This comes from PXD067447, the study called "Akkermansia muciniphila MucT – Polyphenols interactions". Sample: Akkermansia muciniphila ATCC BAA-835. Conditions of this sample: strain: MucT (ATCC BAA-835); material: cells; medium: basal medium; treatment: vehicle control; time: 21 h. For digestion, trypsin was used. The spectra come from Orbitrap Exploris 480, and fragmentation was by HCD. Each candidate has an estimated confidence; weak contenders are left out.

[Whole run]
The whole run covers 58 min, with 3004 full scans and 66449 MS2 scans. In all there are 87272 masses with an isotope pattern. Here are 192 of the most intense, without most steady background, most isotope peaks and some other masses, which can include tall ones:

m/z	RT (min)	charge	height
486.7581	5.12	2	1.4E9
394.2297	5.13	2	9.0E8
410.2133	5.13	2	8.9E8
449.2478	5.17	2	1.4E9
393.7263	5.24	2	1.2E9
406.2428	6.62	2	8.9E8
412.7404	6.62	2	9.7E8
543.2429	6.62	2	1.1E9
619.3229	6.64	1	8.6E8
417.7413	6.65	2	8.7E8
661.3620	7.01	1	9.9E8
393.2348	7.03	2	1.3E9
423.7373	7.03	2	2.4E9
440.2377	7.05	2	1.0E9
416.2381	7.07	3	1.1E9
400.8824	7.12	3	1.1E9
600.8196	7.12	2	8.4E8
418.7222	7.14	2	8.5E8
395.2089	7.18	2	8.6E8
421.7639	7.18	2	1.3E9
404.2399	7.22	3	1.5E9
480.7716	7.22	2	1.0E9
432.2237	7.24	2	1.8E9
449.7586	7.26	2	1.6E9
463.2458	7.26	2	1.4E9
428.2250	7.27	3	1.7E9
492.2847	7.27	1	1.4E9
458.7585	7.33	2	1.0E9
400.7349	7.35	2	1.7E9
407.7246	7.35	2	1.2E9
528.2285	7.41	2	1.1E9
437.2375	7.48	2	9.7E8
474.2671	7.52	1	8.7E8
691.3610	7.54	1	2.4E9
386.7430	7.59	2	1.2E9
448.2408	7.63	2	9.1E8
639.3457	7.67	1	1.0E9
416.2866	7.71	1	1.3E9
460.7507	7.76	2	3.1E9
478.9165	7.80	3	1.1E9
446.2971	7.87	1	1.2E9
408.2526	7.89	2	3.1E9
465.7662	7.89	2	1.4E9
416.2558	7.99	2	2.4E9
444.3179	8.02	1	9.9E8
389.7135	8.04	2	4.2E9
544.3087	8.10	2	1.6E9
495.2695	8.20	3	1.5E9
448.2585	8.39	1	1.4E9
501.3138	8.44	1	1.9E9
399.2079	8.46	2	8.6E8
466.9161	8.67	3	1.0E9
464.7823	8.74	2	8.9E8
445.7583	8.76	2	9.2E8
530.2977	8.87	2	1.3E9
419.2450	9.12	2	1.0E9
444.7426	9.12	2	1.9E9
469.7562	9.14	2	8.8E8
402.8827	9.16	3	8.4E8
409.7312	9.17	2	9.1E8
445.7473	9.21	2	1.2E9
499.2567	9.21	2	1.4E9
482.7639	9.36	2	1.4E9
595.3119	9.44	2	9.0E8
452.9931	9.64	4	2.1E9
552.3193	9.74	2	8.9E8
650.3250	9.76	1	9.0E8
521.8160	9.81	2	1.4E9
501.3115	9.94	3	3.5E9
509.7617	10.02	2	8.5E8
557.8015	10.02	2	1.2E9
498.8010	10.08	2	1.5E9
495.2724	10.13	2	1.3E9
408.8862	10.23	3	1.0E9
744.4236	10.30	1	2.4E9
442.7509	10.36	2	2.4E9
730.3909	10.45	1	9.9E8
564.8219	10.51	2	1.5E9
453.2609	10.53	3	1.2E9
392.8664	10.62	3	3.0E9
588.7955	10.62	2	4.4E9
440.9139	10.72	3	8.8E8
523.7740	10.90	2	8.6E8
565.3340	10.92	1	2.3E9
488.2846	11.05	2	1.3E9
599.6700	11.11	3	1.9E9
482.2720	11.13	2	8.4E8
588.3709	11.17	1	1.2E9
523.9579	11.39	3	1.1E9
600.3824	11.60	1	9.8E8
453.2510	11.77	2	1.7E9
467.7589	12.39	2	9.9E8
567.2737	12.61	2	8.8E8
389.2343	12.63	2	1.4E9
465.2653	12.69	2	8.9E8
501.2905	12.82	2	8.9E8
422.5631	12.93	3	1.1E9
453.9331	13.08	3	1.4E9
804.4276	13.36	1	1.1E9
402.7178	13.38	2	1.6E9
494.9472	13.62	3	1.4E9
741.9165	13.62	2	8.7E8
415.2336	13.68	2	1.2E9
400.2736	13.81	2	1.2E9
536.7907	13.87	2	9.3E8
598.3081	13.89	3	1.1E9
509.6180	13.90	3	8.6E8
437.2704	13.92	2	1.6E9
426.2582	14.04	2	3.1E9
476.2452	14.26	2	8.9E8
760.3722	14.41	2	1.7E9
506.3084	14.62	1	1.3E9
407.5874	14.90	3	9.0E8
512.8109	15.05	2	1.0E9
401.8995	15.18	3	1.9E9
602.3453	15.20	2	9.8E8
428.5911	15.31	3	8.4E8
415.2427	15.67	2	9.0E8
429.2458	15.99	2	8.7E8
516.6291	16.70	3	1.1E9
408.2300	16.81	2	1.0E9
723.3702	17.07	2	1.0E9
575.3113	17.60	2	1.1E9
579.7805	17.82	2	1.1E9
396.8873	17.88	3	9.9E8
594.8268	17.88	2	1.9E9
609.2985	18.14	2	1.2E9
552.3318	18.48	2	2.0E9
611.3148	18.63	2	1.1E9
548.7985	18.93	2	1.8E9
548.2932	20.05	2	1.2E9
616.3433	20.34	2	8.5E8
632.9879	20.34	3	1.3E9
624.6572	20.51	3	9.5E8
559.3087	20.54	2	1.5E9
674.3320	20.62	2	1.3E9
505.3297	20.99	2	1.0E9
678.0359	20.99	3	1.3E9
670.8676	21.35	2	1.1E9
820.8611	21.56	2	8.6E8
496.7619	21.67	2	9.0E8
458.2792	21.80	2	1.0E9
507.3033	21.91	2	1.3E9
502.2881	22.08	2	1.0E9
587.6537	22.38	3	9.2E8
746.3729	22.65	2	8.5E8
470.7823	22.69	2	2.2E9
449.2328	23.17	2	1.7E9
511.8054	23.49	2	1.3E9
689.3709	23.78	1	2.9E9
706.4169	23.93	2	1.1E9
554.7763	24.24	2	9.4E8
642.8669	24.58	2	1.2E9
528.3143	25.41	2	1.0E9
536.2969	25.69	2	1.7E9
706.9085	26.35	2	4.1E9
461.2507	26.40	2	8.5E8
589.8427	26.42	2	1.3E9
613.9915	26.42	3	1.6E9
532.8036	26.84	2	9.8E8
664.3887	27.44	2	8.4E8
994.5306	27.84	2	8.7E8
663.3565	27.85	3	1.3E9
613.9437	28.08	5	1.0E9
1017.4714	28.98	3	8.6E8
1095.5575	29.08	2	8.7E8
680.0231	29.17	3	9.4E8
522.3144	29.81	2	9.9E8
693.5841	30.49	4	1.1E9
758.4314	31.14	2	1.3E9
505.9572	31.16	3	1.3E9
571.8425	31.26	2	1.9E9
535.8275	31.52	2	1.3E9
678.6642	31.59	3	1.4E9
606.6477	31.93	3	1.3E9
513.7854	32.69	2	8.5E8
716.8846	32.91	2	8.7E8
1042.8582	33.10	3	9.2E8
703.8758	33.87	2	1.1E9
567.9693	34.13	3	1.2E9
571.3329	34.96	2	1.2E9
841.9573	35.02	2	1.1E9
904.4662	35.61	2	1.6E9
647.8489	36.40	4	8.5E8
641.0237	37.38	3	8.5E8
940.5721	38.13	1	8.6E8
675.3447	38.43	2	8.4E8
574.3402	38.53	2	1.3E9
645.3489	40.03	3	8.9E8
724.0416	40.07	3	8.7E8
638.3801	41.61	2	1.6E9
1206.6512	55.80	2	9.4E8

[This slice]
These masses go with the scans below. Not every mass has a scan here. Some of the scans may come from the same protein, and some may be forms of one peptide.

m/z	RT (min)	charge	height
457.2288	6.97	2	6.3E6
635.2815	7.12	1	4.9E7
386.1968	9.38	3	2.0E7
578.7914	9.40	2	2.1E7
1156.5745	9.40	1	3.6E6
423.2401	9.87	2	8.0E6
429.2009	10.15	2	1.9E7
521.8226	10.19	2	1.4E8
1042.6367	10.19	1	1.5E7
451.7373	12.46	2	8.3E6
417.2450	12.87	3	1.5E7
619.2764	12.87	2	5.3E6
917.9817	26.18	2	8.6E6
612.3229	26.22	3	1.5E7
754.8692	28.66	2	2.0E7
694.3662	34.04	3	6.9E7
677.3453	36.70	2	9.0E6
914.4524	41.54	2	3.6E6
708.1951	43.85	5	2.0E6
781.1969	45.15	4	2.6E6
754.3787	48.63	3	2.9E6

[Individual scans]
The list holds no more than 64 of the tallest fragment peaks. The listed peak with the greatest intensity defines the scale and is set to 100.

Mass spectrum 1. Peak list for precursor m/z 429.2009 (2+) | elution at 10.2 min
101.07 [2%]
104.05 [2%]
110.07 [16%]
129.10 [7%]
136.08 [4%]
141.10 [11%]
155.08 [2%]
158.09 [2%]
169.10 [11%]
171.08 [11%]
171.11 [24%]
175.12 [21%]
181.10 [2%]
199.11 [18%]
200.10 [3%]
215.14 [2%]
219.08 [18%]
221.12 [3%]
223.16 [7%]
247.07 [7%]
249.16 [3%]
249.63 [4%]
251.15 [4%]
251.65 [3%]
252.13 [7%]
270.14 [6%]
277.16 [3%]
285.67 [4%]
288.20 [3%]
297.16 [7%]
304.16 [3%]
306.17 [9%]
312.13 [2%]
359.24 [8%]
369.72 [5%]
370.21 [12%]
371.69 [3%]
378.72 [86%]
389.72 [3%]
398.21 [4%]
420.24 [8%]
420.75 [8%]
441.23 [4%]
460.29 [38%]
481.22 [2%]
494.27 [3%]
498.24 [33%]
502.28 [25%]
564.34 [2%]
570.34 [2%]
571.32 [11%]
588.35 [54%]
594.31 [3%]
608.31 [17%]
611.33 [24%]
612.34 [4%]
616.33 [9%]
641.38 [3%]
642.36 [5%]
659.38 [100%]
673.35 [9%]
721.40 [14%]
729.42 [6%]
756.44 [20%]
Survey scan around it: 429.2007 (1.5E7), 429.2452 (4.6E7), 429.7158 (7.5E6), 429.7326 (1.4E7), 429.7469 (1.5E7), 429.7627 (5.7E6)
Possible sequences:
1. DMLGHER - almost certain
Source protein: Uncharacterized protein (Amuc_1988, B2UNT3)
Matched peaks:
101.07 [2%] none
104.05 [2%] Imm-M
110.07 [16%] Imm-H
129.10 [7%] none
136.08 [4%] none
141.10 [11%] none
155.08 [2%] none
158.09 [2%] y1-NH3
169.10 [11%] none
171.08 [11%] none
171.11 [24%] none
175.12 [21%] y1
181.10 [2%] none
199.11 [18%] none
200.10 [3%] none
215.14 [2%] none
219.08 [18%] a2
221.12 [3%] none
223.16 [7%] none
247.07 [7%] b2
249.16 [3%] none
249.63 [4%] y4^2+
251.15 [4%] none
251.65 [3%] none
252.13 [7%] none
270.14 [6%] none
277.16 [3%] none
285.67 [4%] none
288.20 [3%] none
297.16 [7%] none
304.16 [3%] y2
306.17 [9%] y5^2+
312.13 [2%] none
359.24 [8%] none
369.72 [5%] none
370.21 [12%] none
371.69 [3%] y6^2+
378.72 [86%] none
389.72 [3%] none
398.21 [4%] none
420.24 [8%] none
420.75 [8%] none
441.23 [4%] none
460.29 [38%] none
481.22 [2%] none
494.27 [3%] none
498.24 [33%] y4
502.28 [25%] none
564.34 [2%] none
570.34 [2%] none
571.32 [11%] none
588.35 [54%] none
594.31 [3%] none
608.31 [17%] none
611.33 [24%] y5
612.34 [4%] none
616.33 [9%] none
641.38 [3%] none
642.36 [5%] none
659.38 [100%] none
673.35 [9%] none
721.40 [14%] none
729.42 [6%] none
756.44 [20%] none
Probable second peptide in the scan: TPAQTALR, 2+, precursor 429.25. Ions: b2 (199.11), b3 (270.14), y2 (288.20), y3 (359.24), y4 (460.29), y5 (588.35), y6 (659.38), y7 (756.44)

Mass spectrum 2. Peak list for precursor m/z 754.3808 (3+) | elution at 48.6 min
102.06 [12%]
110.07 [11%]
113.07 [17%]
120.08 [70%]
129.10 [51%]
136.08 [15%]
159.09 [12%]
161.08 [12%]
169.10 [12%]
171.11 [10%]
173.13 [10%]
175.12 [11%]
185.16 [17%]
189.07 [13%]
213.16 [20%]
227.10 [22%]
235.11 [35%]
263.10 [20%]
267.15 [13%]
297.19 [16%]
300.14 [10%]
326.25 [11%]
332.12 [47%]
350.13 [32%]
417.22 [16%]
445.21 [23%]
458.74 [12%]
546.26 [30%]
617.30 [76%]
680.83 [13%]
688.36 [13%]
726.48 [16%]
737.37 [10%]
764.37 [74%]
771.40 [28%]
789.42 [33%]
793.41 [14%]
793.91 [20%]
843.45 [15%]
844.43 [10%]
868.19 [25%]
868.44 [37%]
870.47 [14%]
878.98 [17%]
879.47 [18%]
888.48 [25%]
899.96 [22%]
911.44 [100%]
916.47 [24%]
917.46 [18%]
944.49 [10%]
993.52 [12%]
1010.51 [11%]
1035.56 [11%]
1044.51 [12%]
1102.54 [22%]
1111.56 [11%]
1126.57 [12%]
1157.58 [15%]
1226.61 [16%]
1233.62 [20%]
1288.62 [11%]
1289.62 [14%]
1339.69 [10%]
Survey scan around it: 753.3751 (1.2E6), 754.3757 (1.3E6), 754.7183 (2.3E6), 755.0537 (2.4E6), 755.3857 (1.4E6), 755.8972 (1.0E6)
Possible sequences:
1. DFSIPAKYLDTVFFAEQNR - almost certain
Source protein: Uncharacterized protein (Amuc_1988, B2UNT3)
Matched peaks:
102.06 [12%] Imm-E
110.07 [11%] none
113.07 [17%] none
120.08 [70%] Imm-F
129.10 [51%] none
136.08 [15%] Imm-Y
159.09 [12%] none
161.08 [12%] none
169.10 [12%] internal-PA
171.11 [10%] none
173.13 [10%] none
175.12 [11%] y1
185.16 [17%] none
189.07 [13%] none
213.16 [20%] none
227.10 [22%] none
235.11 [35%] a2
263.10 [20%] b2
267.15 [13%] none
297.19 [16%] internal-PAK
300.14 [10%] none
326.25 [11%] none
332.12 [47%] b3-H2O
350.13 [32%] b3
417.22 [16%] y3
445.21 [23%] b4-H2O
458.74 [12%] none
546.26 [30%] y4
617.30 [76%] y5
680.83 [13%] none
688.36 [13%] internal-PAKYLD
726.48 [16%] none
737.37 [10%] none
764.37 [74%] y6
771.40 [28%] none
789.42 [33%] none
793.41 [14%] none
793.91 [20%] none
843.45 [15%] none
844.43 [10%] none
868.19 [25%] none
868.44 [37%] none
870.47 [14%] none
878.98 [17%] none
879.47 [18%] none
888.48 [25%] none
899.96 [22%] y15^2+
911.44 [100%] y7
916.47 [24%] none
917.46 [18%] none
944.49 [10%] none
993.52 [12%] none
1010.51 [11%] y8
1035.56 [11%] b9
1044.51 [12%] none
1102.54 [22%] none
1111.56 [11%] y9
1126.57 [12%] none
1157.58 [15%] none
1226.61 [16%] none
1233.62 [20%] b11-H2O
1288.62 [11%] none
1289.62 [14%] none
1339.69 [10%] y11

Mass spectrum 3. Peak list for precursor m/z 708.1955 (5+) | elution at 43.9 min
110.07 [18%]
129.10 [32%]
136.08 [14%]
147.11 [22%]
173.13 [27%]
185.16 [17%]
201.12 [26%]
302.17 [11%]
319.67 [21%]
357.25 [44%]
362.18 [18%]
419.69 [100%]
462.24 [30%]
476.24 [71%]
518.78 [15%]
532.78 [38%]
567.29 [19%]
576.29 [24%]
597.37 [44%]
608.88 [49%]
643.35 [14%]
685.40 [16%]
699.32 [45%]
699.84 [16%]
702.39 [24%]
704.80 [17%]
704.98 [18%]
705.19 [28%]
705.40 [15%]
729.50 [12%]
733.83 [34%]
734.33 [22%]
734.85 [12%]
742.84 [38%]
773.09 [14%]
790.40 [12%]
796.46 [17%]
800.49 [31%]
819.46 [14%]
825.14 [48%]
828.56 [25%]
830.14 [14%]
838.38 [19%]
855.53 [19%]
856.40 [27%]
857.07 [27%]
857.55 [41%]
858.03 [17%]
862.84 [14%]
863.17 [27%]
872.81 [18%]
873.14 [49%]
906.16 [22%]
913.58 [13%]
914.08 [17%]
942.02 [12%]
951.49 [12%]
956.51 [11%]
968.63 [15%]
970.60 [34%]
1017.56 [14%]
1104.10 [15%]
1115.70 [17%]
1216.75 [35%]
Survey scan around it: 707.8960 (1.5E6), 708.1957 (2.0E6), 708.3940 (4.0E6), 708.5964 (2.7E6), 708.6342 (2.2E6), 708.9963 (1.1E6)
Possible sequences:
1. DGSRLHGDILSMDSLNIILRHPQLGQISLPLK - almost certain
Source protein: Uncharacterized protein (Amuc_1988, B2UNT3)
Matched peaks:
110.07 [18%] Imm-H
129.10 [32%] y1-H2O
136.08 [14%] none
147.11 [22%] y1
173.13 [27%] internal-LS-CO
185.16 [17%] none
201.12 [26%] internal-LS
302.17 [11%] none
319.67 [21%] none
357.25 [44%] y3
362.18 [18%] b7^2+
419.69 [100%] b8^2+
462.24 [30%] none
476.24 [71%] b9^2+
518.78 [15%] none
532.78 [38%] b10^2+
567.29 [19%] b11-H2O^2+
576.29 [24%] b11^2+
597.37 [44%] y11^2+
608.88 [49%] none
643.35 [14%] none
685.40 [16%] none
699.32 [45%] b13^2+
699.84 [16%] none
702.39 [24%] none
704.80 [17%] parent-NH3^5+
704.98 [18%] none
705.19 [28%] none
705.40 [15%] none
729.50 [12%] none
733.83 [34%] b14-H2O^2+
734.33 [22%] b14-NH3^2+
734.85 [12%] none
742.84 [38%] b14^2+
773.09 [14%] none
790.40 [12%] none
796.46 [17%] none
800.49 [31%] y14^2+
819.46 [14%] none
825.14 [48%] y22^3+
828.56 [25%] none
830.14 [14%] none
838.38 [19%] b8
855.53 [19%] y8
856.40 [27%] b16^2+
857.07 [27%] none
857.55 [41%] none
858.03 [17%] none
862.84 [14%] y23^3+
863.17 [27%] y23^3+ isotope
872.81 [18%] none
873.14 [49%] none
906.16 [22%] none
913.58 [13%] y16^2+
914.08 [17%] none
942.02 [12%] none
951.49 [12%] none
956.51 [11%] b26^3+
968.63 [15%] y9
970.60 [34%] y17^2+
1017.56 [14%] none
1104.10 [15%] b20^2+
1115.70 [17%] none
1216.75 [35%] none

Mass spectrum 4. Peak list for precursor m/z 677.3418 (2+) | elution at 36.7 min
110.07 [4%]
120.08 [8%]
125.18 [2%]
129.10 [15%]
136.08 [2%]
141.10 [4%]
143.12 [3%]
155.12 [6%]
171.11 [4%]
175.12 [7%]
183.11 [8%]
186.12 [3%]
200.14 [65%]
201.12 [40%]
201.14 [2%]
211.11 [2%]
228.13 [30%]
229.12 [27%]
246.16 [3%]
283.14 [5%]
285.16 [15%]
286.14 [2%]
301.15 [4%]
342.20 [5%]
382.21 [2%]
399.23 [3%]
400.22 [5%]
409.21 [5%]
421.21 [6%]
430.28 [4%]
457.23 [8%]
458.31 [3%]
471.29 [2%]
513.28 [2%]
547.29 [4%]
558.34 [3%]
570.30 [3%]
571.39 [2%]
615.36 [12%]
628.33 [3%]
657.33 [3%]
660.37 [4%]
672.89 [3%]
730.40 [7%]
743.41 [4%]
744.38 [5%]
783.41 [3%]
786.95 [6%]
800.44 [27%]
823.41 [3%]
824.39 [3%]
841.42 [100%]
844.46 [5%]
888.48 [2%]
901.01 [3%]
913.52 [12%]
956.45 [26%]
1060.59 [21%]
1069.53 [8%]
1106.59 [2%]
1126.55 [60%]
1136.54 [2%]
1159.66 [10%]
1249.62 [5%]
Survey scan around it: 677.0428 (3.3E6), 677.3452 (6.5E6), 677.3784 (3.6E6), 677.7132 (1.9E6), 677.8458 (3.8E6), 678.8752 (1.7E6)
Possible sequences:
1. NIGLDPSSFTFR - almost certain
Source protein: Uncharacterized protein (Amuc_1988, B2UNT3)
Matched peaks:
110.07 [4%] none
120.08 [8%] Imm-F
125.18 [2%] none
129.10 [15%] none
136.08 [2%] none
141.10 [4%] none
143.12 [3%] internal-IG-CO
155.12 [6%] none
171.11 [4%] internal-IG
175.12 [7%] y1
183.11 [8%] none
186.12 [3%] none
200.14 [65%] a2
201.12 [40%] internal-LD-CO
201.14 [2%] a2 isotope
211.11 [2%] b2-NH3
228.13 [30%] b2
229.12 [27%] internal-LD
246.16 [3%] none
283.14 [5%] none
285.16 [15%] b3
286.14 [2%] internal-GLD
301.15 [4%] none
342.20 [5%] none
382.21 [2%] none
399.23 [3%] internal-IGLD
400.22 [5%] none
409.21 [5%] none
421.21 [6%] y7^2+
430.28 [4%] none
457.23 [8%] none
458.31 [3%] none
471.29 [2%] none
513.28 [2%] none
547.29 [4%] none
558.34 [3%] none
570.30 [3%] y4
571.39 [2%] none
615.36 [12%] none
628.33 [3%] none
657.33 [3%] y5
660.37 [4%] none
672.89 [3%] none
730.40 [7%] none
743.41 [4%] none
744.38 [5%] none
783.41 [3%] none
786.95 [6%] none
800.44 [27%] none
823.41 [3%] y7-H2O
824.39 [3%] y7-NH3
841.42 [100%] y7
844.46 [5%] none
888.48 [2%] none
901.01 [3%] none
913.52 [12%] none
956.45 [26%] y8
1060.59 [21%] none
1069.53 [8%] y9
1106.59 [2%] none
1126.55 [60%] y10
1136.54 [2%] none
1159.66 [10%] none
1249.62 [5%] none

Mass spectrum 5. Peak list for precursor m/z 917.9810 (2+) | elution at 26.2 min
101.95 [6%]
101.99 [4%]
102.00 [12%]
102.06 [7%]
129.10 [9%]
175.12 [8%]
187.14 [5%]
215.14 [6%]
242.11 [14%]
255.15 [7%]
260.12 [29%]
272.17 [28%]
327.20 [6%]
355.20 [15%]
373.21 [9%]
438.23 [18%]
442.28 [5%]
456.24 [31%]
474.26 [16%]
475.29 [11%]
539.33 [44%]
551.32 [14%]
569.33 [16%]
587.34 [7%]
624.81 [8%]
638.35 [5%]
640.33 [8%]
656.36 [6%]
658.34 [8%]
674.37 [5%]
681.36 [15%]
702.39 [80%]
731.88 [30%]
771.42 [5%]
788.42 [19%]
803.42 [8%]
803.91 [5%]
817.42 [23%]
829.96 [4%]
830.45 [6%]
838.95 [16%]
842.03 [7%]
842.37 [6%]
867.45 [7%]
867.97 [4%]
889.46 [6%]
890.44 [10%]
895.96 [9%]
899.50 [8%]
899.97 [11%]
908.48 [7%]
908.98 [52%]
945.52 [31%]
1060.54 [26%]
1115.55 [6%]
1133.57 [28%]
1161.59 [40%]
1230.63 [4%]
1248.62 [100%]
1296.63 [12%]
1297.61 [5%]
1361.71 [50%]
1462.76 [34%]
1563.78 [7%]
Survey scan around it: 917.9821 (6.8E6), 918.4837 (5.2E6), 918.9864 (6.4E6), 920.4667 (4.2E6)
Possible sequences:
1. TGTLTLSTDKDYPGIPR - almost certain
Source protein: Uncharacterized protein (Amuc_1988, B2UNT3)
Matched peaks:
101.95 [6%] none
101.99 [4%] none
102.00 [12%] none
102.06 [7%] none
129.10 [9%] none
175.12 [8%] y1
187.14 [5%] internal-TL-CO
215.14 [6%] internal-TL
242.11 [14%] b3-H2O
255.15 [7%] y2-NH3
260.12 [29%] b3
272.17 [28%] y2
327.20 [6%] none
355.20 [15%] b4-H2O
373.21 [9%] b4
438.23 [18%] none
442.28 [5%] y4
456.24 [31%] b5-H2O
474.26 [16%] b5
475.29 [11%] none
539.33 [44%] y5
551.32 [14%] none
569.33 [16%] b6-H2O
587.34 [7%] b6
624.81 [8%] y11^2+
638.35 [5%] none
640.33 [8%] none
656.36 [6%] b7-H2O
658.34 [8%] none
674.37 [5%] b7
681.36 [15%] y12^2+
702.39 [80%] y6
731.88 [30%] y13^2+
771.42 [5%] none
788.42 [19%] y14^2+
803.42 [8%] none
803.91 [5%] none
817.42 [23%] y7
829.96 [4%] none
830.45 [6%] none
838.95 [16%] y15^2+
842.03 [7%] none
842.37 [6%] none
867.45 [7%] y16^2+
867.97 [4%] none
889.46 [6%] none
890.44 [10%] b9
895.96 [9%] none
899.50 [8%] none
899.97 [11%] none
908.48 [7%] none
908.98 [52%] parent-H2O^2+
945.52 [31%] y8
1060.54 [26%] y9
1115.55 [6%] b11-H2O
1133.57 [28%] b11
1161.59 [40%] y10
1230.63 [4%] none
1248.62 [100%] y11
1296.63 [12%] b12
1297.61 [5%] none
1361.71 [50%] y12
1462.76 [34%] y13
1563.78 [7%] none

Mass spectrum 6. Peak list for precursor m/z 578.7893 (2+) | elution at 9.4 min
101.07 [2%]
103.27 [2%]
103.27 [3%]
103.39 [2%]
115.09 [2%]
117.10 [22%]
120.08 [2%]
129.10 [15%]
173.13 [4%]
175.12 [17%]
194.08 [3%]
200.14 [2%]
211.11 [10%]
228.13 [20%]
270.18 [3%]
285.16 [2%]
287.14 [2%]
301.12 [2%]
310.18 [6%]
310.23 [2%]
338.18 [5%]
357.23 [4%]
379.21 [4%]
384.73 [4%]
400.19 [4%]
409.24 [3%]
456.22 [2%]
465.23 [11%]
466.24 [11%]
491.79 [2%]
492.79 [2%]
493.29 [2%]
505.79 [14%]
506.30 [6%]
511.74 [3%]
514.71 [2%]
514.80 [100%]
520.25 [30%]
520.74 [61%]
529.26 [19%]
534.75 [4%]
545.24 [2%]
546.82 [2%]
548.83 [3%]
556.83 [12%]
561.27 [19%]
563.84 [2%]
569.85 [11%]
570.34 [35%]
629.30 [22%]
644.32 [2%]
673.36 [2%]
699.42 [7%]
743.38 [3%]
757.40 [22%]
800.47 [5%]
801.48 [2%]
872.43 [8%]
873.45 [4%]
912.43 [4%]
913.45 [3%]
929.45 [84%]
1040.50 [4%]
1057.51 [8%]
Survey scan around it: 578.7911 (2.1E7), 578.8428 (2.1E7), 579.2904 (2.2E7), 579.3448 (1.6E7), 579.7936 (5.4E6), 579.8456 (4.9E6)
Possible sequences:
1. VQGDKYQYR - almost certain
Source protein: Uncharacterized protein (Amuc_1988, B2UNT3)
Matched peaks:
101.07 [2%] Imm-Q
103.27 [2%] none
103.27 [3%] none
103.39 [2%] none
115.09 [2%] none
117.10 [22%] none
120.08 [2%] none
129.10 [15%] none
173.13 [4%] none
175.12 [17%] y1
194.08 [3%] none
200.14 [2%] a2
211.11 [10%] b2-NH3
228.13 [20%] b2
270.18 [3%] none
285.16 [2%] b3
287.14 [2%] none
301.12 [2%] internal-QGD
310.18 [6%] none
310.23 [2%] none
338.18 [5%] y2
357.23 [4%] none
379.21 [4%] y5^2+
384.73 [4%] none
400.19 [4%] b4
409.24 [3%] none
456.22 [2%] y7-H2O^2+
465.23 [11%] y7^2+
466.24 [11%] y3
491.79 [2%] none
492.79 [2%] none
493.29 [2%] none
505.79 [14%] none
506.30 [6%] none
511.74 [3%] none
514.71 [2%] none
514.80 [100%] none
520.25 [30%] y8-H2O^2+
520.74 [61%] y8-NH3^2+
529.26 [19%] y8^2+
534.75 [4%] none
545.24 [2%] none
546.82 [2%] none
548.83 [3%] none
556.83 [12%] none
561.27 [19%] none
563.84 [2%] none
569.85 [11%] none
570.34 [35%] none
629.30 [22%] y4
644.32 [2%] none
673.36 [2%] none
699.42 [7%] none
743.38 [3%] none
757.40 [22%] y5
800.47 [5%] none
801.48 [2%] none
872.43 [8%] y6
873.45 [4%] none
912.43 [4%] y7-NH3
913.45 [3%] none
929.45 [84%] y7
1040.50 [4%] none
1057.51 [8%] y8

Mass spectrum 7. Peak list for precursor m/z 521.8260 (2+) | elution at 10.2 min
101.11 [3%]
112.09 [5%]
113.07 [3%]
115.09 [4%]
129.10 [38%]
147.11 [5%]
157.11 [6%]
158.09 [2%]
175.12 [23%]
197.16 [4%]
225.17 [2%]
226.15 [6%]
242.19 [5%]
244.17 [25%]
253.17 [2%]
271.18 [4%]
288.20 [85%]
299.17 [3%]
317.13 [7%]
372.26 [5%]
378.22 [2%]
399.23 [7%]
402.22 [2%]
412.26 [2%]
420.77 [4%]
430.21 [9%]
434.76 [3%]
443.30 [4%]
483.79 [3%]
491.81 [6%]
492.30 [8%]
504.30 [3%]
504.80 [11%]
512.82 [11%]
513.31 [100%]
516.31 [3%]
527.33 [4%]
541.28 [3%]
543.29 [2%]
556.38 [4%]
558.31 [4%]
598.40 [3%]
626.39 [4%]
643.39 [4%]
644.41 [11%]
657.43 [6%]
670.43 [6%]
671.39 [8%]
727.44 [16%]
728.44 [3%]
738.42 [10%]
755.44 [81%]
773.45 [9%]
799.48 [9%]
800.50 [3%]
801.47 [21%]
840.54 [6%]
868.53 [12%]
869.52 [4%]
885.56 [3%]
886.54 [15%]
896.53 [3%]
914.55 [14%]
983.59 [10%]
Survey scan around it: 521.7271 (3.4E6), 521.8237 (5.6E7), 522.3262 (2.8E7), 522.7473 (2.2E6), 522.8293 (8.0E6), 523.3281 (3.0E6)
Possible sequences:
1. KLMNALKPK - almost certain
Source protein: Uncharacterized protein (Amuc_1988, B2UNT3)
Matched peaks:
101.11 [3%] a1
112.09 [5%] none
113.07 [3%] none
115.09 [4%] none
129.10 [38%] y1-H2O
147.11 [5%] y1
157.11 [6%] none
158.09 [2%] none
175.12 [23%] none
197.16 [4%] none
225.17 [2%] none
226.15 [6%] y2-H2O
242.19 [5%] b2
244.17 [25%] y2
253.17 [2%] none
271.18 [4%] none
288.20 [85%] none
299.17 [3%] internal-NAL
317.13 [7%] internal-MNA
372.26 [5%] y3
378.22 [2%] none
399.23 [7%] none
402.22 [2%] none
412.26 [2%] none
420.77 [4%] none
430.21 [9%] internal-LMNA
434.76 [3%] none
443.30 [4%] none
483.79 [3%] none
491.81 [6%] none
492.30 [8%] none
504.30 [3%] none
504.80 [11%] none
512.82 [11%] parent-H2O^2+
513.31 [100%] parent-NH3^2+
516.31 [3%] none
527.33 [4%] none
541.28 [3%] b5-NH3
543.29 [2%] none
556.38 [4%] y5
558.31 [4%] b5
598.40 [3%] none
626.39 [4%] none
643.39 [4%] a6
644.41 [11%] none
657.43 [6%] none
670.43 [6%] y6
671.39 [8%] b6
727.44 [16%] none
728.44 [3%] none
738.42 [10%] none
755.44 [81%] none
773.45 [9%] none
799.48 [9%] b7
800.50 [3%] none
801.47 [21%] y7
840.54 [6%] none
868.53 [12%] none
869.52 [4%] none
885.56 [3%] none
886.54 [15%] none
896.53 [3%] b8
914.55 [14%] y8
983.59 [10%] none
Probable second peptide in the scan: RLEKVEIR, 2+, precursor 521.82. Ions: y1 (175.12), y2 (288.20), b3 (399.23), y4 (516.31), b4 (527.33), y5 (644.41), b6 (755.44), y6 (773.45), b7 (868.53), y7 (886.54)

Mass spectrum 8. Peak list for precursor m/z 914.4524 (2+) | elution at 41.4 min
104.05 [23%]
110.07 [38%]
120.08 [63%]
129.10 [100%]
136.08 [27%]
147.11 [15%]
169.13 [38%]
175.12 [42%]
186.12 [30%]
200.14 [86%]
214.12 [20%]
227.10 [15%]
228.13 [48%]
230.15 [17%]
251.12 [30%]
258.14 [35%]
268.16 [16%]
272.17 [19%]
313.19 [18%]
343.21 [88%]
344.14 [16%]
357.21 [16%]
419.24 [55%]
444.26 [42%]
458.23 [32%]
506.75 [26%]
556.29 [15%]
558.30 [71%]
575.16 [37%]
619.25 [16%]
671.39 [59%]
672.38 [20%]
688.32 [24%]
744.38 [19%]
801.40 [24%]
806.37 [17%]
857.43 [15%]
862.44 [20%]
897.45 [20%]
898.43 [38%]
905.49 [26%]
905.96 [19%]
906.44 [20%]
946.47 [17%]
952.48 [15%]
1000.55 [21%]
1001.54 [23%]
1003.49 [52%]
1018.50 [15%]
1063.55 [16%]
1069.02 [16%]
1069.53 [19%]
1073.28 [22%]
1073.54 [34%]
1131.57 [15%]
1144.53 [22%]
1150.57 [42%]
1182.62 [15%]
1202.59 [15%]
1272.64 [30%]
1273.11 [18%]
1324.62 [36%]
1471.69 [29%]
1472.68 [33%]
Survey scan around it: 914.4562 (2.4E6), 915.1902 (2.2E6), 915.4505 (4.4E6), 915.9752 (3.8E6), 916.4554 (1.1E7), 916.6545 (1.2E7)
Possible sequences:
1. SGIVFC(pam)FGGNENIPFR - highly likely
Source protein: Uncharacterized protein (Amuc_1988, B2UNT3)
Matched peaks:
104.05 [23%] none
110.07 [38%] none
120.08 [63%] Imm-F
129.10 [100%] none
136.08 [27%] none
147.11 [15%] none
169.13 [38%] none
175.12 [42%] y1
186.12 [30%] none
200.14 [86%] none
214.12 [20%] none
227.10 [15%] none
228.13 [48%] none
230.15 [17%] a3
251.12 [30%] none
258.14 [35%] b3
268.16 [16%] none
272.17 [19%] none
313.19 [18%] none
343.21 [88%] none
344.14 [16%] none
357.21 [16%] b4
419.24 [55%] y3
444.26 [42%] none
458.23 [32%] none
506.75 [26%] none
556.29 [15%] none
558.30 [71%] none
575.16 [37%] none
619.25 [16%] none
671.39 [59%] none
672.38 [20%] none
688.32 [24%] none
744.38 [19%] none
801.40 [24%] none
806.37 [17%] none
857.43 [15%] none
862.44 [20%] none
897.45 [20%] none
898.43 [38%] none
905.49 [26%] none
905.96 [19%] none
906.44 [20%] none
946.47 [17%] y8
952.48 [15%] none
1000.55 [21%] none
1001.54 [23%] none
1003.49 [52%] y9
1018.50 [15%] none
1063.55 [16%] none
1069.02 [16%] none
1069.53 [19%] none
1073.28 [22%] none
1073.54 [34%] none
1131.57 [15%] none
1144.53 [22%] none
1150.57 [42%] y10
1182.62 [15%] none
1202.59 [15%] none
1272.64 [30%] none
1273.11 [18%] none
1324.62 [36%] y11
1471.69 [29%] y12
1472.68 [33%] y12 isotope

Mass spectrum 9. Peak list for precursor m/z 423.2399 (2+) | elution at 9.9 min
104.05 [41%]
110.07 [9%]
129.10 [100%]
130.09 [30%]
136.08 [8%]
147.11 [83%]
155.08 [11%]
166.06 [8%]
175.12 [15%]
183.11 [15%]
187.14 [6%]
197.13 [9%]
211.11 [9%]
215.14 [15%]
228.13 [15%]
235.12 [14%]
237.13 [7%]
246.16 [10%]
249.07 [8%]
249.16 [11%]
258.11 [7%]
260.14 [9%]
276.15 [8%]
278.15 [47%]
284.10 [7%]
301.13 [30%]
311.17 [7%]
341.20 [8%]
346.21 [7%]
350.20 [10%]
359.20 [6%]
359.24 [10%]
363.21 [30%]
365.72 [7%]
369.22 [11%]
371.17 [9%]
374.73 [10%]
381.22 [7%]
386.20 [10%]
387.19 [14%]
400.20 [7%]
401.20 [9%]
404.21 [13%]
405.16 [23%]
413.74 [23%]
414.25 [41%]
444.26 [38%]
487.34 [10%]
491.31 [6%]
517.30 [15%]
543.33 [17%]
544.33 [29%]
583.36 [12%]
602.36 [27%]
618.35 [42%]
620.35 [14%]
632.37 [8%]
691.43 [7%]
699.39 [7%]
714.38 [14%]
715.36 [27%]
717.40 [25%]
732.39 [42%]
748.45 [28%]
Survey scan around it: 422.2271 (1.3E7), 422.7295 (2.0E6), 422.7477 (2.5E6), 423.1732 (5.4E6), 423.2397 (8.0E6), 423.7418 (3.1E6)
Possible sequences:
1. LNTLQEK - almost certain
Source protein: Uncharacterized protein (Amuc_1988, B2UNT3)
Matched peaks:
104.05 [41%] none
110.07 [9%] none
129.10 [100%] y1-H2O
130.09 [30%] y1-NH3
136.08 [8%] none
147.11 [83%] y1
155.08 [11%] none
166.06 [8%] none
175.12 [15%] none
183.11 [15%] none
187.14 [6%] none
197.13 [9%] none
211.11 [9%] b2-NH3
215.14 [15%] none
228.13 [15%] b2
235.12 [14%] none
237.13 [7%] none
246.16 [10%] none
249.07 [8%] none
249.16 [11%] none
258.11 [7%] none
260.14 [9%] none
276.15 [8%] y2
278.15 [47%] none
284.10 [7%] none
301.13 [30%] none
311.17 [7%] b3-H2O
341.20 [8%] none
346.21 [7%] none
350.20 [10%] none
359.20 [6%] none
359.24 [10%] none
363.21 [30%] none
365.72 [7%] none
369.22 [11%] none
371.17 [9%] none
374.73 [10%] none
381.22 [7%] none
386.20 [10%] y3-H2O
387.19 [14%] y3-NH3
400.20 [7%] none
401.20 [9%] none
404.21 [13%] y3
405.16 [23%] none
413.74 [23%] none
414.25 [41%] none
444.26 [38%] none
487.34 [10%] none
491.31 [6%] none
517.30 [15%] y4
543.33 [17%] none
544.33 [29%] none
583.36 [12%] none
602.36 [27%] none
618.35 [42%] y5
620.35 [14%] none
632.37 [8%] none
691.43 [7%] none
699.39 [7%] none
714.38 [14%] y6-H2O
715.36 [27%] y6-NH3
717.40 [25%] none
732.39 [42%] y6
748.45 [28%] none

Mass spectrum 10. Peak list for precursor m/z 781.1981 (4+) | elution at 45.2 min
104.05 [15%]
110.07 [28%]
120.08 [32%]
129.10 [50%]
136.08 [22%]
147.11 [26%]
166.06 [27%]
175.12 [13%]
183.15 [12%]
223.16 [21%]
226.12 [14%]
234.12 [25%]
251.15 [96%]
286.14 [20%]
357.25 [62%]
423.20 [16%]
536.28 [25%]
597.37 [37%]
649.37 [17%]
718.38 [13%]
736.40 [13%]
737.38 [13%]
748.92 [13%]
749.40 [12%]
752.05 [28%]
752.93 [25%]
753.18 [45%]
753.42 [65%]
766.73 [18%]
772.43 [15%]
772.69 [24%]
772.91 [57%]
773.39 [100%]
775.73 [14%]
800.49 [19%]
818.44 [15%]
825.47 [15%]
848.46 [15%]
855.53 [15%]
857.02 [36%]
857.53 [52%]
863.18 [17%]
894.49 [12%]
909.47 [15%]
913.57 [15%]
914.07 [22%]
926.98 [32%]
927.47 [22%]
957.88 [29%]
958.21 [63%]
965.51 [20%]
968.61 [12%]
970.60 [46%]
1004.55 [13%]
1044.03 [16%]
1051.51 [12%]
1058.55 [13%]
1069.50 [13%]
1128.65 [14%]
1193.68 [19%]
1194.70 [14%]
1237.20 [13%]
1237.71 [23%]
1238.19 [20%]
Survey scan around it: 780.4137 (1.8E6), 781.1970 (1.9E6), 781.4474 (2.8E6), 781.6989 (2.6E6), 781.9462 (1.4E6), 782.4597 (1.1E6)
Against scan 3, the neutral mass is about 415.18 Da lighter. The peaks in common include scan 3's y1, y3, y8, y9, y11^2+, y14^2+, y16^2+ and y17^2+. Shifted by that mass: scan 3's b8 to 423.20 (b4 here).
Possible sequences:
1. LHGDILSMDSLNIILRHPQLGQISLPLK - almost certain
Source protein: Uncharacterized protein (Amuc_1988, B2UNT3)
Matched peaks:
104.05 [15%] Imm-M
110.07 [28%] Imm-H
120.08 [32%] none
129.10 [50%] y1-H2O
136.08 [22%] none
147.11 [26%] y1
166.06 [27%] none
175.12 [13%] none
183.15 [12%] none
223.16 [21%] a2
226.12 [14%] none
234.12 [25%] none
251.15 [96%] b2
286.14 [20%] internal-GDI
357.25 [62%] y3
423.20 [16%] b4
536.28 [25%] b5
597.37 [37%] y11^2+
649.37 [17%] b6
718.38 [13%] b7-H2O
736.40 [13%] b7
737.38 [13%] none
748.92 [13%] none
749.40 [12%] none
752.05 [28%] none
752.93 [25%] y27^4+
753.18 [45%] y27^4+ isotope
753.42 [65%] y27^4+ 2nd isotope
766.73 [18%] none
772.43 [15%] none
772.69 [24%] none
772.91 [57%] none
773.39 [100%] none
775.73 [14%] none
800.49 [19%] y14^2+
818.44 [15%] b15^2+
825.47 [15%] none
848.46 [15%] none
855.53 [15%] y8
857.02 [36%] y15^2+
857.53 [52%] y15^2+ isotope
863.18 [17%] none
894.49 [12%] none
909.47 [15%] none
913.57 [15%] y16^2+
914.07 [22%] y16^2+ isotope
926.98 [32%] none
927.47 [22%] none
957.88 [29%] y26^3+
958.21 [63%] y26^3+ isotope
965.51 [20%] none
968.61 [12%] y9
970.60 [46%] y17^2+
1004.55 [13%] b18-H2O^2+
1044.03 [16%] none
1051.51 [12%] none
1058.55 [13%] none
1069.50 [13%] b10
1128.65 [14%] none
1193.68 [19%] y21^2+
1194.70 [14%] none
1237.20 [13%] y22^2+
1237.71 [23%] none
1238.19 [20%] none

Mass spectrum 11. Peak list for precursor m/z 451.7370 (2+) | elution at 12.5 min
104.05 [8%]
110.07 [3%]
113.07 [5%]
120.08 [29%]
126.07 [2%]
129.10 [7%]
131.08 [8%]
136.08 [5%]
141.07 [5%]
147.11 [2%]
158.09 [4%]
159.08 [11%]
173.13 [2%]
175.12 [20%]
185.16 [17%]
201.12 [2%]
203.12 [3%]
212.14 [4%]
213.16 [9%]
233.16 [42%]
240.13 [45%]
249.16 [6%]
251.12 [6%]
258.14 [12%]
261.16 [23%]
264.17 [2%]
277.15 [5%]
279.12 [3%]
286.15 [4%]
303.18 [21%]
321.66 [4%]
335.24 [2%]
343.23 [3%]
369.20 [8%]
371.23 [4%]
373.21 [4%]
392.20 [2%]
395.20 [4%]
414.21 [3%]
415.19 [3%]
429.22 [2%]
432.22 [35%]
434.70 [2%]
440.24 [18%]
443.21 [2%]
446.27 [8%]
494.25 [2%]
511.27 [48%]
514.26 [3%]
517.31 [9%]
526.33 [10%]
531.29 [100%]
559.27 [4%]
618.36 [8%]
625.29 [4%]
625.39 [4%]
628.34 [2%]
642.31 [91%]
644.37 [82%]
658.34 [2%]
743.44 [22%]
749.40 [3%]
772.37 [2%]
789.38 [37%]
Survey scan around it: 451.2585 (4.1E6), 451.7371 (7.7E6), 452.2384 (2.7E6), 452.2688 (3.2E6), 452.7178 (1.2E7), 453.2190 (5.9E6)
Possible sequences:
1. IFMAAGHR - almost certain
Source protein: Uncharacterized protein (Amuc_1988, B2UNT3)
Matched peaks:
104.05 [8%] Imm-M
110.07 [3%] Imm-H
113.07 [5%] none
120.08 [29%] Imm-F
126.07 [2%] none
129.10 [7%] none
131.08 [8%] none
136.08 [5%] none
141.07 [5%] none
147.11 [2%] none
158.09 [4%] y1-NH3
159.08 [11%] none
173.13 [2%] none
175.12 [20%] y1
185.16 [17%] none
201.12 [2%] none
203.12 [3%] none
212.14 [4%] none
213.16 [9%] none
233.16 [42%] a2
240.13 [45%] none
249.16 [6%] none
251.12 [6%] internal-FM-CO
258.14 [12%] none
261.16 [23%] b2
264.17 [2%] none
277.15 [5%] none
279.12 [3%] internal-FM
286.15 [4%] none
303.18 [21%] none
321.66 [4%] y6^2+
335.24 [2%] none
343.23 [3%] none
369.20 [8%] y3
371.23 [4%] none
373.21 [4%] none
392.20 [2%] b3
395.20 [4%] y7^2+
414.21 [3%] none
415.19 [3%] none
429.22 [2%] none
432.22 [35%] none
434.70 [2%] none
440.24 [18%] y4
443.21 [2%] none
446.27 [8%] none
494.25 [2%] y5-NH3
511.27 [48%] y5
514.26 [3%] none
517.31 [9%] none
526.33 [10%] none
531.29 [100%] none
559.27 [4%] none
618.36 [8%] none
625.29 [4%] y6-NH3
625.39 [4%] none
628.34 [2%] none
642.31 [91%] y6
644.37 [82%] none
658.34 [2%] none
743.44 [22%] none
749.40 [3%] none
772.37 [2%] none
789.38 [37%] y7
Probable second peptide in the scan: GTVIVEGAR, 2+, precursor 451.26. Ions: b2 (159.08), b3 (258.14), y3 (303.18), b4 (371.23), y4 (432.22), y5 (531.29), y6 (644.37), y7 (743.44)

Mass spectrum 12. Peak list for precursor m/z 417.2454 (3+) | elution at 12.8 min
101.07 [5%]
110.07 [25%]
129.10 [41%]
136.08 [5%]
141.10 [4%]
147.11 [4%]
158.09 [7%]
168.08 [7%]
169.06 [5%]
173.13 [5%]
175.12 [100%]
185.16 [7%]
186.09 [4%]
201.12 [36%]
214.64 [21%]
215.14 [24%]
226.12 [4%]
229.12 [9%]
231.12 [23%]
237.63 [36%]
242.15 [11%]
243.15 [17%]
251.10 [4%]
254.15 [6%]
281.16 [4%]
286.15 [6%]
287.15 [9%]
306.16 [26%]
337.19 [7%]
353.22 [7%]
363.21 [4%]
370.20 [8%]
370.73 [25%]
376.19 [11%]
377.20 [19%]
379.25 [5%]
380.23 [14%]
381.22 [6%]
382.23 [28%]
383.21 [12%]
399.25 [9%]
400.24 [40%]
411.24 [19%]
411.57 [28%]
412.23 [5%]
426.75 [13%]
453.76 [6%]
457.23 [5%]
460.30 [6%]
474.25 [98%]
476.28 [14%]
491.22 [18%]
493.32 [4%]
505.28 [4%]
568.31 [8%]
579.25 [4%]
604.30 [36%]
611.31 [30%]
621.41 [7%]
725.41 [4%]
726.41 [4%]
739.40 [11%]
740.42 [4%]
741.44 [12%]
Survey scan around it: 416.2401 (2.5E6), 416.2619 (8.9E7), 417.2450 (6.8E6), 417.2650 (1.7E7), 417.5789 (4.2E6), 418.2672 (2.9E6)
Possible sequences:
1. QGIVIKHPAMR - almost certain
Source protein: Uncharacterized protein (Amuc_1988, B2UNT3)
Matched peaks:
101.07 [5%] a1
110.07 [25%] Imm-H
129.10 [41%] none
136.08 [5%] none
141.10 [4%] none
147.11 [4%] none
158.09 [7%] a2
168.08 [7%] b2-H2O
169.06 [5%] b2-NH3
173.13 [5%] none
175.12 [100%] y1
185.16 [7%] none
186.09 [4%] b2
201.12 [36%] none
214.64 [21%] none
215.14 [24%] none
226.12 [4%] none
229.12 [9%] none
231.12 [23%] none
237.63 [36%] y4^2+
242.15 [11%] none
243.15 [17%] none
251.10 [4%] none
254.15 [6%] none
281.16 [4%] b3-H2O
286.15 [6%] none
287.15 [9%] none
306.16 [26%] y2
337.19 [7%] none
353.22 [7%] none
363.21 [4%] none
370.20 [8%] y6^2+
370.73 [25%] none
376.19 [11%] none
377.20 [19%] y3
379.25 [5%] internal-IKH
380.23 [14%] b4-H2O
381.22 [6%] none
382.23 [28%] none
383.21 [12%] none
399.25 [9%] none
400.24 [40%] none
411.24 [19%] parent-H2O^3+
411.57 [28%] parent-NH3^3+
412.23 [5%] none
426.75 [13%] y7^2+
453.76 [6%] none
457.23 [5%] y4-NH3
460.30 [6%] none
474.25 [98%] y4
476.28 [14%] y8^2+
491.22 [18%] none
493.32 [4%] b5-H2O
505.28 [4%] none
568.31 [8%] none
579.25 [4%] none
604.30 [36%] none
611.31 [30%] y5
621.41 [7%] b6-H2O
725.41 [4%] none
726.41 [4%] none
739.40 [11%] y6
740.42 [4%] none
741.44 [12%] none

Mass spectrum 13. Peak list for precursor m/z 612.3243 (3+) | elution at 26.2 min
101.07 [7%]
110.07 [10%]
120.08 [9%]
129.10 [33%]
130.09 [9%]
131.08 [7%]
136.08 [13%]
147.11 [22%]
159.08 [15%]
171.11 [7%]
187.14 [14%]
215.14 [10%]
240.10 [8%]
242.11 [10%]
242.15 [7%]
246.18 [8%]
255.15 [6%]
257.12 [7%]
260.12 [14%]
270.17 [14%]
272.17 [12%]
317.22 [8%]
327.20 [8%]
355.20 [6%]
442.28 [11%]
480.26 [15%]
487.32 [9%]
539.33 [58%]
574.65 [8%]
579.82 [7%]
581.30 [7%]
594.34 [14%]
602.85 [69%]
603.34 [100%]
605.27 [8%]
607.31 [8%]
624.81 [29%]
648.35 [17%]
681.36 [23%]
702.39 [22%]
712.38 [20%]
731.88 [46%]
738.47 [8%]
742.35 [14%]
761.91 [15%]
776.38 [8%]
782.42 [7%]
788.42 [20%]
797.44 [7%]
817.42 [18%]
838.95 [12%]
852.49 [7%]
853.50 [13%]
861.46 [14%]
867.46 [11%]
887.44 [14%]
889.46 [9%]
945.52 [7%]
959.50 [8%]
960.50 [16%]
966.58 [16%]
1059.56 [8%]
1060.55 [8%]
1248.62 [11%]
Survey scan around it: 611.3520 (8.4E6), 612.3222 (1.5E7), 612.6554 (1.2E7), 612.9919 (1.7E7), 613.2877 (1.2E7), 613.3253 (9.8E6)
Same neutral mass as scan 5, in a different charge state and at about the same time. The peaks in common include scan 5's y9, y11, y11^2+, y12^2+, y13^2+, y14^2+, y15^2+ and y16^2+.
Possible sequences:
1. TGTLTLSTDKDYPGIPR - almost certain
Source protein: Uncharacterized protein (Amuc_1988, B2UNT3)
Matched peaks:
101.07 [7%] none
110.07 [10%] none
120.08 [9%] none
129.10 [33%] none
130.09 [9%] none
131.08 [7%] a2
136.08 [13%] Imm-Y
147.11 [22%] none
159.08 [15%] b2
171.11 [7%] none
187.14 [14%] none
215.14 [10%] none
240.10 [8%] none
242.11 [10%] b3-H2O
242.15 [7%] none
246.18 [8%] none
255.15 [6%] y2-NH3
257.12 [7%] none
260.12 [14%] b3
270.17 [14%] y5^2+
272.17 [12%] y2
317.22 [8%] none
327.20 [8%] none
355.20 [6%] b4-H2O
442.28 [11%] y4
480.26 [15%] none
487.32 [9%] none
539.33 [58%] y5
574.65 [8%] none
579.82 [7%] none
581.30 [7%] y10^2+
594.34 [14%] none
602.85 [69%] none
603.34 [100%] none
605.27 [8%] none
607.31 [8%] none
624.81 [29%] y11^2+
648.35 [17%] none
681.36 [23%] y12^2+
702.39 [22%] y6
712.38 [20%] none
731.88 [46%] y13^2+
738.47 [8%] none
742.35 [14%] none
761.91 [15%] none
776.38 [8%] none
782.42 [7%] none
788.42 [20%] y14^2+
797.44 [7%] none
817.42 [18%] y7
838.95 [12%] y15^2+
852.49 [7%] none
853.50 [13%] none
861.46 [14%] none
867.46 [11%] y16^2+
887.44 [14%] none
889.46 [9%] none
945.52 [7%] y8
959.50 [8%] none
960.50 [16%] none
966.58 [16%] none
1059.56 [8%] none
1060.55 [8%] y9
1248.62 [11%] y11

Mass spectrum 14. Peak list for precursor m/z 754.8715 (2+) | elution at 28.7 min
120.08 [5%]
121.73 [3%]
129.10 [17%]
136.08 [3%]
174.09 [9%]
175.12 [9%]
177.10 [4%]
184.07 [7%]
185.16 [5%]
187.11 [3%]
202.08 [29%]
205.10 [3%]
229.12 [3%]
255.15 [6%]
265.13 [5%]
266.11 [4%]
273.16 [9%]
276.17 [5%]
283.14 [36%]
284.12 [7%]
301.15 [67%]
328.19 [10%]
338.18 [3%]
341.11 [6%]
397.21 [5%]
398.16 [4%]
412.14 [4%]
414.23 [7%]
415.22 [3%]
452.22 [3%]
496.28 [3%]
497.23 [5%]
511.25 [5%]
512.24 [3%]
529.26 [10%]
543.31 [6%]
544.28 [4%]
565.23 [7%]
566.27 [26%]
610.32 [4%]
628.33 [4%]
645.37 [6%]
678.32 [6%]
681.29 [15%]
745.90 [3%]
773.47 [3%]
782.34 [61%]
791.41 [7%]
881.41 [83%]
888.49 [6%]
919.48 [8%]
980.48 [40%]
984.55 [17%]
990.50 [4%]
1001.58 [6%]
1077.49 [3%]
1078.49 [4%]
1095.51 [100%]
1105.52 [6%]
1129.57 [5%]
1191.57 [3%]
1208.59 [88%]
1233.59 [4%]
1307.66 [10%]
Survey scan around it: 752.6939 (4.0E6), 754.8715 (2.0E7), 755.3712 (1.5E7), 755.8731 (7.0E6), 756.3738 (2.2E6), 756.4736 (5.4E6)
Possible sequences:
1. NSVIDVVTDNNYR - almost certain
Source protein: Uncharacterized protein (Amuc_1988, B2UNT3)
Matched peaks:
120.08 [5%] none
121.73 [3%] none
129.10 [17%] none
136.08 [3%] Imm-Y
174.09 [9%] a2
175.12 [9%] y1
177.10 [4%] none
184.07 [7%] b2-H2O
185.16 [5%] none
187.11 [3%] internal-SV
202.08 [29%] b2
205.10 [3%] none
229.12 [3%] internal-ID
255.15 [6%] none
265.13 [5%] none
266.11 [4%] none
273.16 [9%] a3
276.17 [5%] none
283.14 [36%] b3-H2O
284.12 [7%] b3-NH3
301.15 [67%] b3
328.19 [10%] internal-VID
338.18 [3%] y2
341.11 [6%] none
397.21 [5%] b4-NH3
398.16 [4%] none
412.14 [4%] none
414.23 [7%] b4
415.22 [3%] internal-SVID
452.22 [3%] y3
496.28 [3%] none
497.23 [5%] none
511.25 [5%] b5-H2O
512.24 [3%] b5-NH3
529.26 [10%] b5
543.31 [6%] none
544.28 [4%] none
565.23 [7%] none
566.27 [26%] y4
610.32 [4%] b6-H2O
628.33 [4%] b6
645.37 [6%] none
678.32 [6%] none
681.29 [15%] y5
745.90 [3%] none
773.47 [3%] none
782.34 [61%] y6
791.41 [7%] none
881.41 [83%] y7
888.49 [6%] none
919.48 [8%] none
980.48 [40%] y8
984.55 [17%] none
990.50 [4%] none
1001.58 [6%] none
1077.49 [3%] y9-H2O
1078.49 [4%] y9-NH3
1095.51 [100%] y9
1105.52 [6%] none
1129.57 [5%] none
1191.57 [3%] y10-NH3
1208.59 [88%] y10
1233.59 [4%] none
1307.66 [10%] y11

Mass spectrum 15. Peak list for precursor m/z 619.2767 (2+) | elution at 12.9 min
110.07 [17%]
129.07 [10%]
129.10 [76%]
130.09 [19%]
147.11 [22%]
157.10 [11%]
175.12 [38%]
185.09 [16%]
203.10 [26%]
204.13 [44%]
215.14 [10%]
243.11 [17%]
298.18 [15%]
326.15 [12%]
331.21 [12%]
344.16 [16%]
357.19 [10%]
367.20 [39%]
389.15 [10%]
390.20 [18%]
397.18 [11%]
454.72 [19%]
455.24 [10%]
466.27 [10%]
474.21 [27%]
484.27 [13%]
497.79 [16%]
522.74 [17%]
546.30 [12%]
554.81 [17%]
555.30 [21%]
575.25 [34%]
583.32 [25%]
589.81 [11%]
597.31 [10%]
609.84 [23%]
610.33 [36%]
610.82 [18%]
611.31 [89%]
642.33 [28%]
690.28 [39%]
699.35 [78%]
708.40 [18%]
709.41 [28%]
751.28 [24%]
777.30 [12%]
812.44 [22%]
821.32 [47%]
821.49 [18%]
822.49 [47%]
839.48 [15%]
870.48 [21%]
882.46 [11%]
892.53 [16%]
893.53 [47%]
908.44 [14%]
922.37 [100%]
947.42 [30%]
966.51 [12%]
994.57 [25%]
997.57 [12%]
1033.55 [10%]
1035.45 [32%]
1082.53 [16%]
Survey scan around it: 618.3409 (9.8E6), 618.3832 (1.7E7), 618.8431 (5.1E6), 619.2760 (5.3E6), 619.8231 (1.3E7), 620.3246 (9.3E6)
Possible sequences:
1. TTITMDGNNDR - almost certain
Source protein: Uncharacterized protein (Amuc_1988, B2UNT3)
Matched peaks:
110.07 [17%] none
129.07 [10%] none
129.10 [76%] none
130.09 [19%] none
147.11 [22%] none
157.10 [11%] none
175.12 [38%] y1
185.09 [16%] b2-H2O
203.10 [26%] b2
204.13 [44%] none
215.14 [10%] none
243.11 [17%] none
298.18 [15%] b3-H2O
326.15 [12%] none
331.21 [12%] none
344.16 [16%] none
357.19 [10%] none
367.20 [39%] none
389.15 [10%] none
390.20 [18%] none
397.18 [11%] none
454.72 [19%] none
455.24 [10%] none
466.27 [10%] none
474.21 [27%] none
484.27 [13%] none
497.79 [16%] none
522.74 [17%] none
546.30 [12%] none
554.81 [17%] none
555.30 [21%] none
575.25 [34%] y5
583.32 [25%] none
589.81 [11%] none
597.31 [10%] none
609.84 [23%] none
610.33 [36%] none
610.82 [18%] none
611.31 [89%] none
642.33 [28%] none
690.28 [39%] y6
699.35 [78%] none
708.40 [18%] none
709.41 [28%] none
751.28 [24%] none
777.30 [12%] none
812.44 [22%] none
821.32 [47%] y7
821.49 [18%] none
822.49 [47%] none
839.48 [15%] none
870.48 [21%] none
882.46 [11%] none
892.53 [16%] none
893.53 [47%] none
908.44 [14%] none
922.37 [100%] y8
947.42 [30%] none
966.51 [12%] none
994.57 [25%] none
997.57 [12%] none
1033.55 [10%] none
1035.45 [32%] y9
1082.53 [16%] none
Probable second peptide in the scan: AGNTALNKVYGK, 2+, precursor 618.34. Ions: b2 (129.07), y1 (147.11), y2 (204.13), b3 (243.11), b4 (344.16), y3 (367.20), y6 (708.40), y8 (892.53)

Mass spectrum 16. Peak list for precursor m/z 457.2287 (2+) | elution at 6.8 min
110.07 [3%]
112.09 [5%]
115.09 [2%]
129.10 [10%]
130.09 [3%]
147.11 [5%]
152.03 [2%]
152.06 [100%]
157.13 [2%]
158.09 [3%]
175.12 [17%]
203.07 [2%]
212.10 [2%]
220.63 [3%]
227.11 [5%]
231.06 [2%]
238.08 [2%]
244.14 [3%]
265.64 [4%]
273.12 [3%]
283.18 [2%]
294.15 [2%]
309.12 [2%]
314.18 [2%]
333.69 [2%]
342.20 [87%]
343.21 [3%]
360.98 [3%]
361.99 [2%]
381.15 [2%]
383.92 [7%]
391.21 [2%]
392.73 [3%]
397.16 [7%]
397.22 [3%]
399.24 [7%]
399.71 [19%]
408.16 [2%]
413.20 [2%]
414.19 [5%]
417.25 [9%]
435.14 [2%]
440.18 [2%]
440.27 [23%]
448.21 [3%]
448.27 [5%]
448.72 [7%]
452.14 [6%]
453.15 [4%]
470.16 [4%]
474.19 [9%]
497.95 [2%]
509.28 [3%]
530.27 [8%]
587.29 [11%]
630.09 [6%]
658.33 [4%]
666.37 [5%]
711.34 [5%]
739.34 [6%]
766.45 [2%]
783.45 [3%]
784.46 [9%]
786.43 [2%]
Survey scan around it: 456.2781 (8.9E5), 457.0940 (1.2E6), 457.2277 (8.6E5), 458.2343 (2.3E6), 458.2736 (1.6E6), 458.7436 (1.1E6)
Possible sequences:
1. DDSRPPAR - almost certain
Source protein: Uncharacterized protein (Amuc_1988, B2UNT3)
Matched peaks:
110.07 [3%] none
112.09 [5%] Imm-R-NH3
115.09 [2%] none
129.10 [10%] none
130.09 [3%] none
147.11 [5%] none
152.03 [2%] none
152.06 [100%] none
157.13 [2%] none
158.09 [3%] y1-NH3
175.12 [17%] y1
203.07 [2%] a2
212.10 [2%] none
220.63 [3%] y4^2+
227.11 [5%] none
231.06 [2%] b2
238.08 [2%] none
244.14 [3%] none
265.64 [4%] none
273.12 [3%] none
283.18 [2%] none
294.15 [2%] none
309.12 [2%] none
314.18 [2%] none
333.69 [2%] y6-NH3^2+
342.20 [87%] y6^2+
343.21 [3%] y3
360.98 [3%] none
361.99 [2%] none
381.15 [2%] none
383.92 [7%] none
391.21 [2%] none
392.73 [3%] none
397.16 [7%] none
397.22 [3%] none
399.24 [7%] none
399.71 [19%] y7^2+
408.16 [2%] none
413.20 [2%] none
414.19 [5%] none
417.25 [9%] none
435.14 [2%] none
440.18 [2%] none
440.27 [23%] y4
448.21 [3%] none
448.27 [5%] none
448.72 [7%] parent-NH3^2+
452.14 [6%] none
453.15 [4%] none
470.16 [4%] none
474.19 [9%] b4
497.95 [2%] none
509.28 [3%] none
530.27 [8%] none
587.29 [11%] none
630.09 [6%] none
658.33 [4%] none
666.37 [5%] y6-NH3
711.34 [5%] a7
739.34 [6%] b7
766.45 [2%] none
783.45 [3%] none
784.46 [9%] none
786.43 [2%] none

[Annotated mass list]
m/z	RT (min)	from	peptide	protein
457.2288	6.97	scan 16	DDSRPPAR	Uncharacterized protein (B2UNT3)
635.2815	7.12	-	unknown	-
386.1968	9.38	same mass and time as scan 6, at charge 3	VQGDKYQYR	Uncharacterized protein (B2UNT3)
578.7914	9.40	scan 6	VQGDKYQYR	Uncharacterized protein (B2UNT3)
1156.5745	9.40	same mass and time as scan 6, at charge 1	VQGDKYQYR	Uncharacterized protein (B2UNT3)
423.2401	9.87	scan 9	LNTLQEK	Uncharacterized protein (B2UNT3)
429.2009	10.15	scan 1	DMLGHER	Uncharacterized protein (B2UNT3)
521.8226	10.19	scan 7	KLMNALKPK	Uncharacterized protein (B2UNT3)
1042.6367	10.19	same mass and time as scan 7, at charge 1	KLMNALKPK	Uncharacterized protein (B2UNT3)
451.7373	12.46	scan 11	IFMAAGHR	Uncharacterized protein (B2UNT3)
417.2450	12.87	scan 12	QGIVIKHPAMR	Uncharacterized protein (B2UNT3)
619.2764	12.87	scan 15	TTITMDGNNDR	Uncharacterized protein (B2UNT3)
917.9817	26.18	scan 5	TGTLTLSTDKDYPGIPR	Uncharacterized protein (B2UNT3)
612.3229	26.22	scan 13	TGTLTLSTDKDYPGIPR	Uncharacterized protein (B2UNT3)
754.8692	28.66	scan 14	NSVIDVVTDNNYR	Uncharacterized protein (B2UNT3)
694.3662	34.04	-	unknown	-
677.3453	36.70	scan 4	NIGLDPSSFTFR	Uncharacterized protein (B2UNT3)
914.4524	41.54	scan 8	SGIVFC(pam)FGGNENIPFR	Uncharacterized protein (B2UNT3)
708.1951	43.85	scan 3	DGSRLHGDILSMDSLNIILRHPQLGQISLPLK	Uncharacterized protein (B2UNT3)
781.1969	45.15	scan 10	LHGDILSMDSLNIILRHPQLGQISLPLK	Uncharacterized protein (B2UNT3)
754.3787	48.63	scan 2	DFSIPAKYLDTVFFAEQNR	Uncharacterized protein (B2UNT3)

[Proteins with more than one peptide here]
- Scans 1, 2, 3, 4, 5, 6, 7, 8, 9, 10, 11, 12, 13, 14, 15 and 16: 15 peptides of Uncharacterized protein (Amuc_1988, B2UNT3). These scans cover residues 22-34, 45-55, 84-91, 110-116, 128-134, 164-181, 196-234, 380-415, 417-424 and 431-462 of its 480 residues.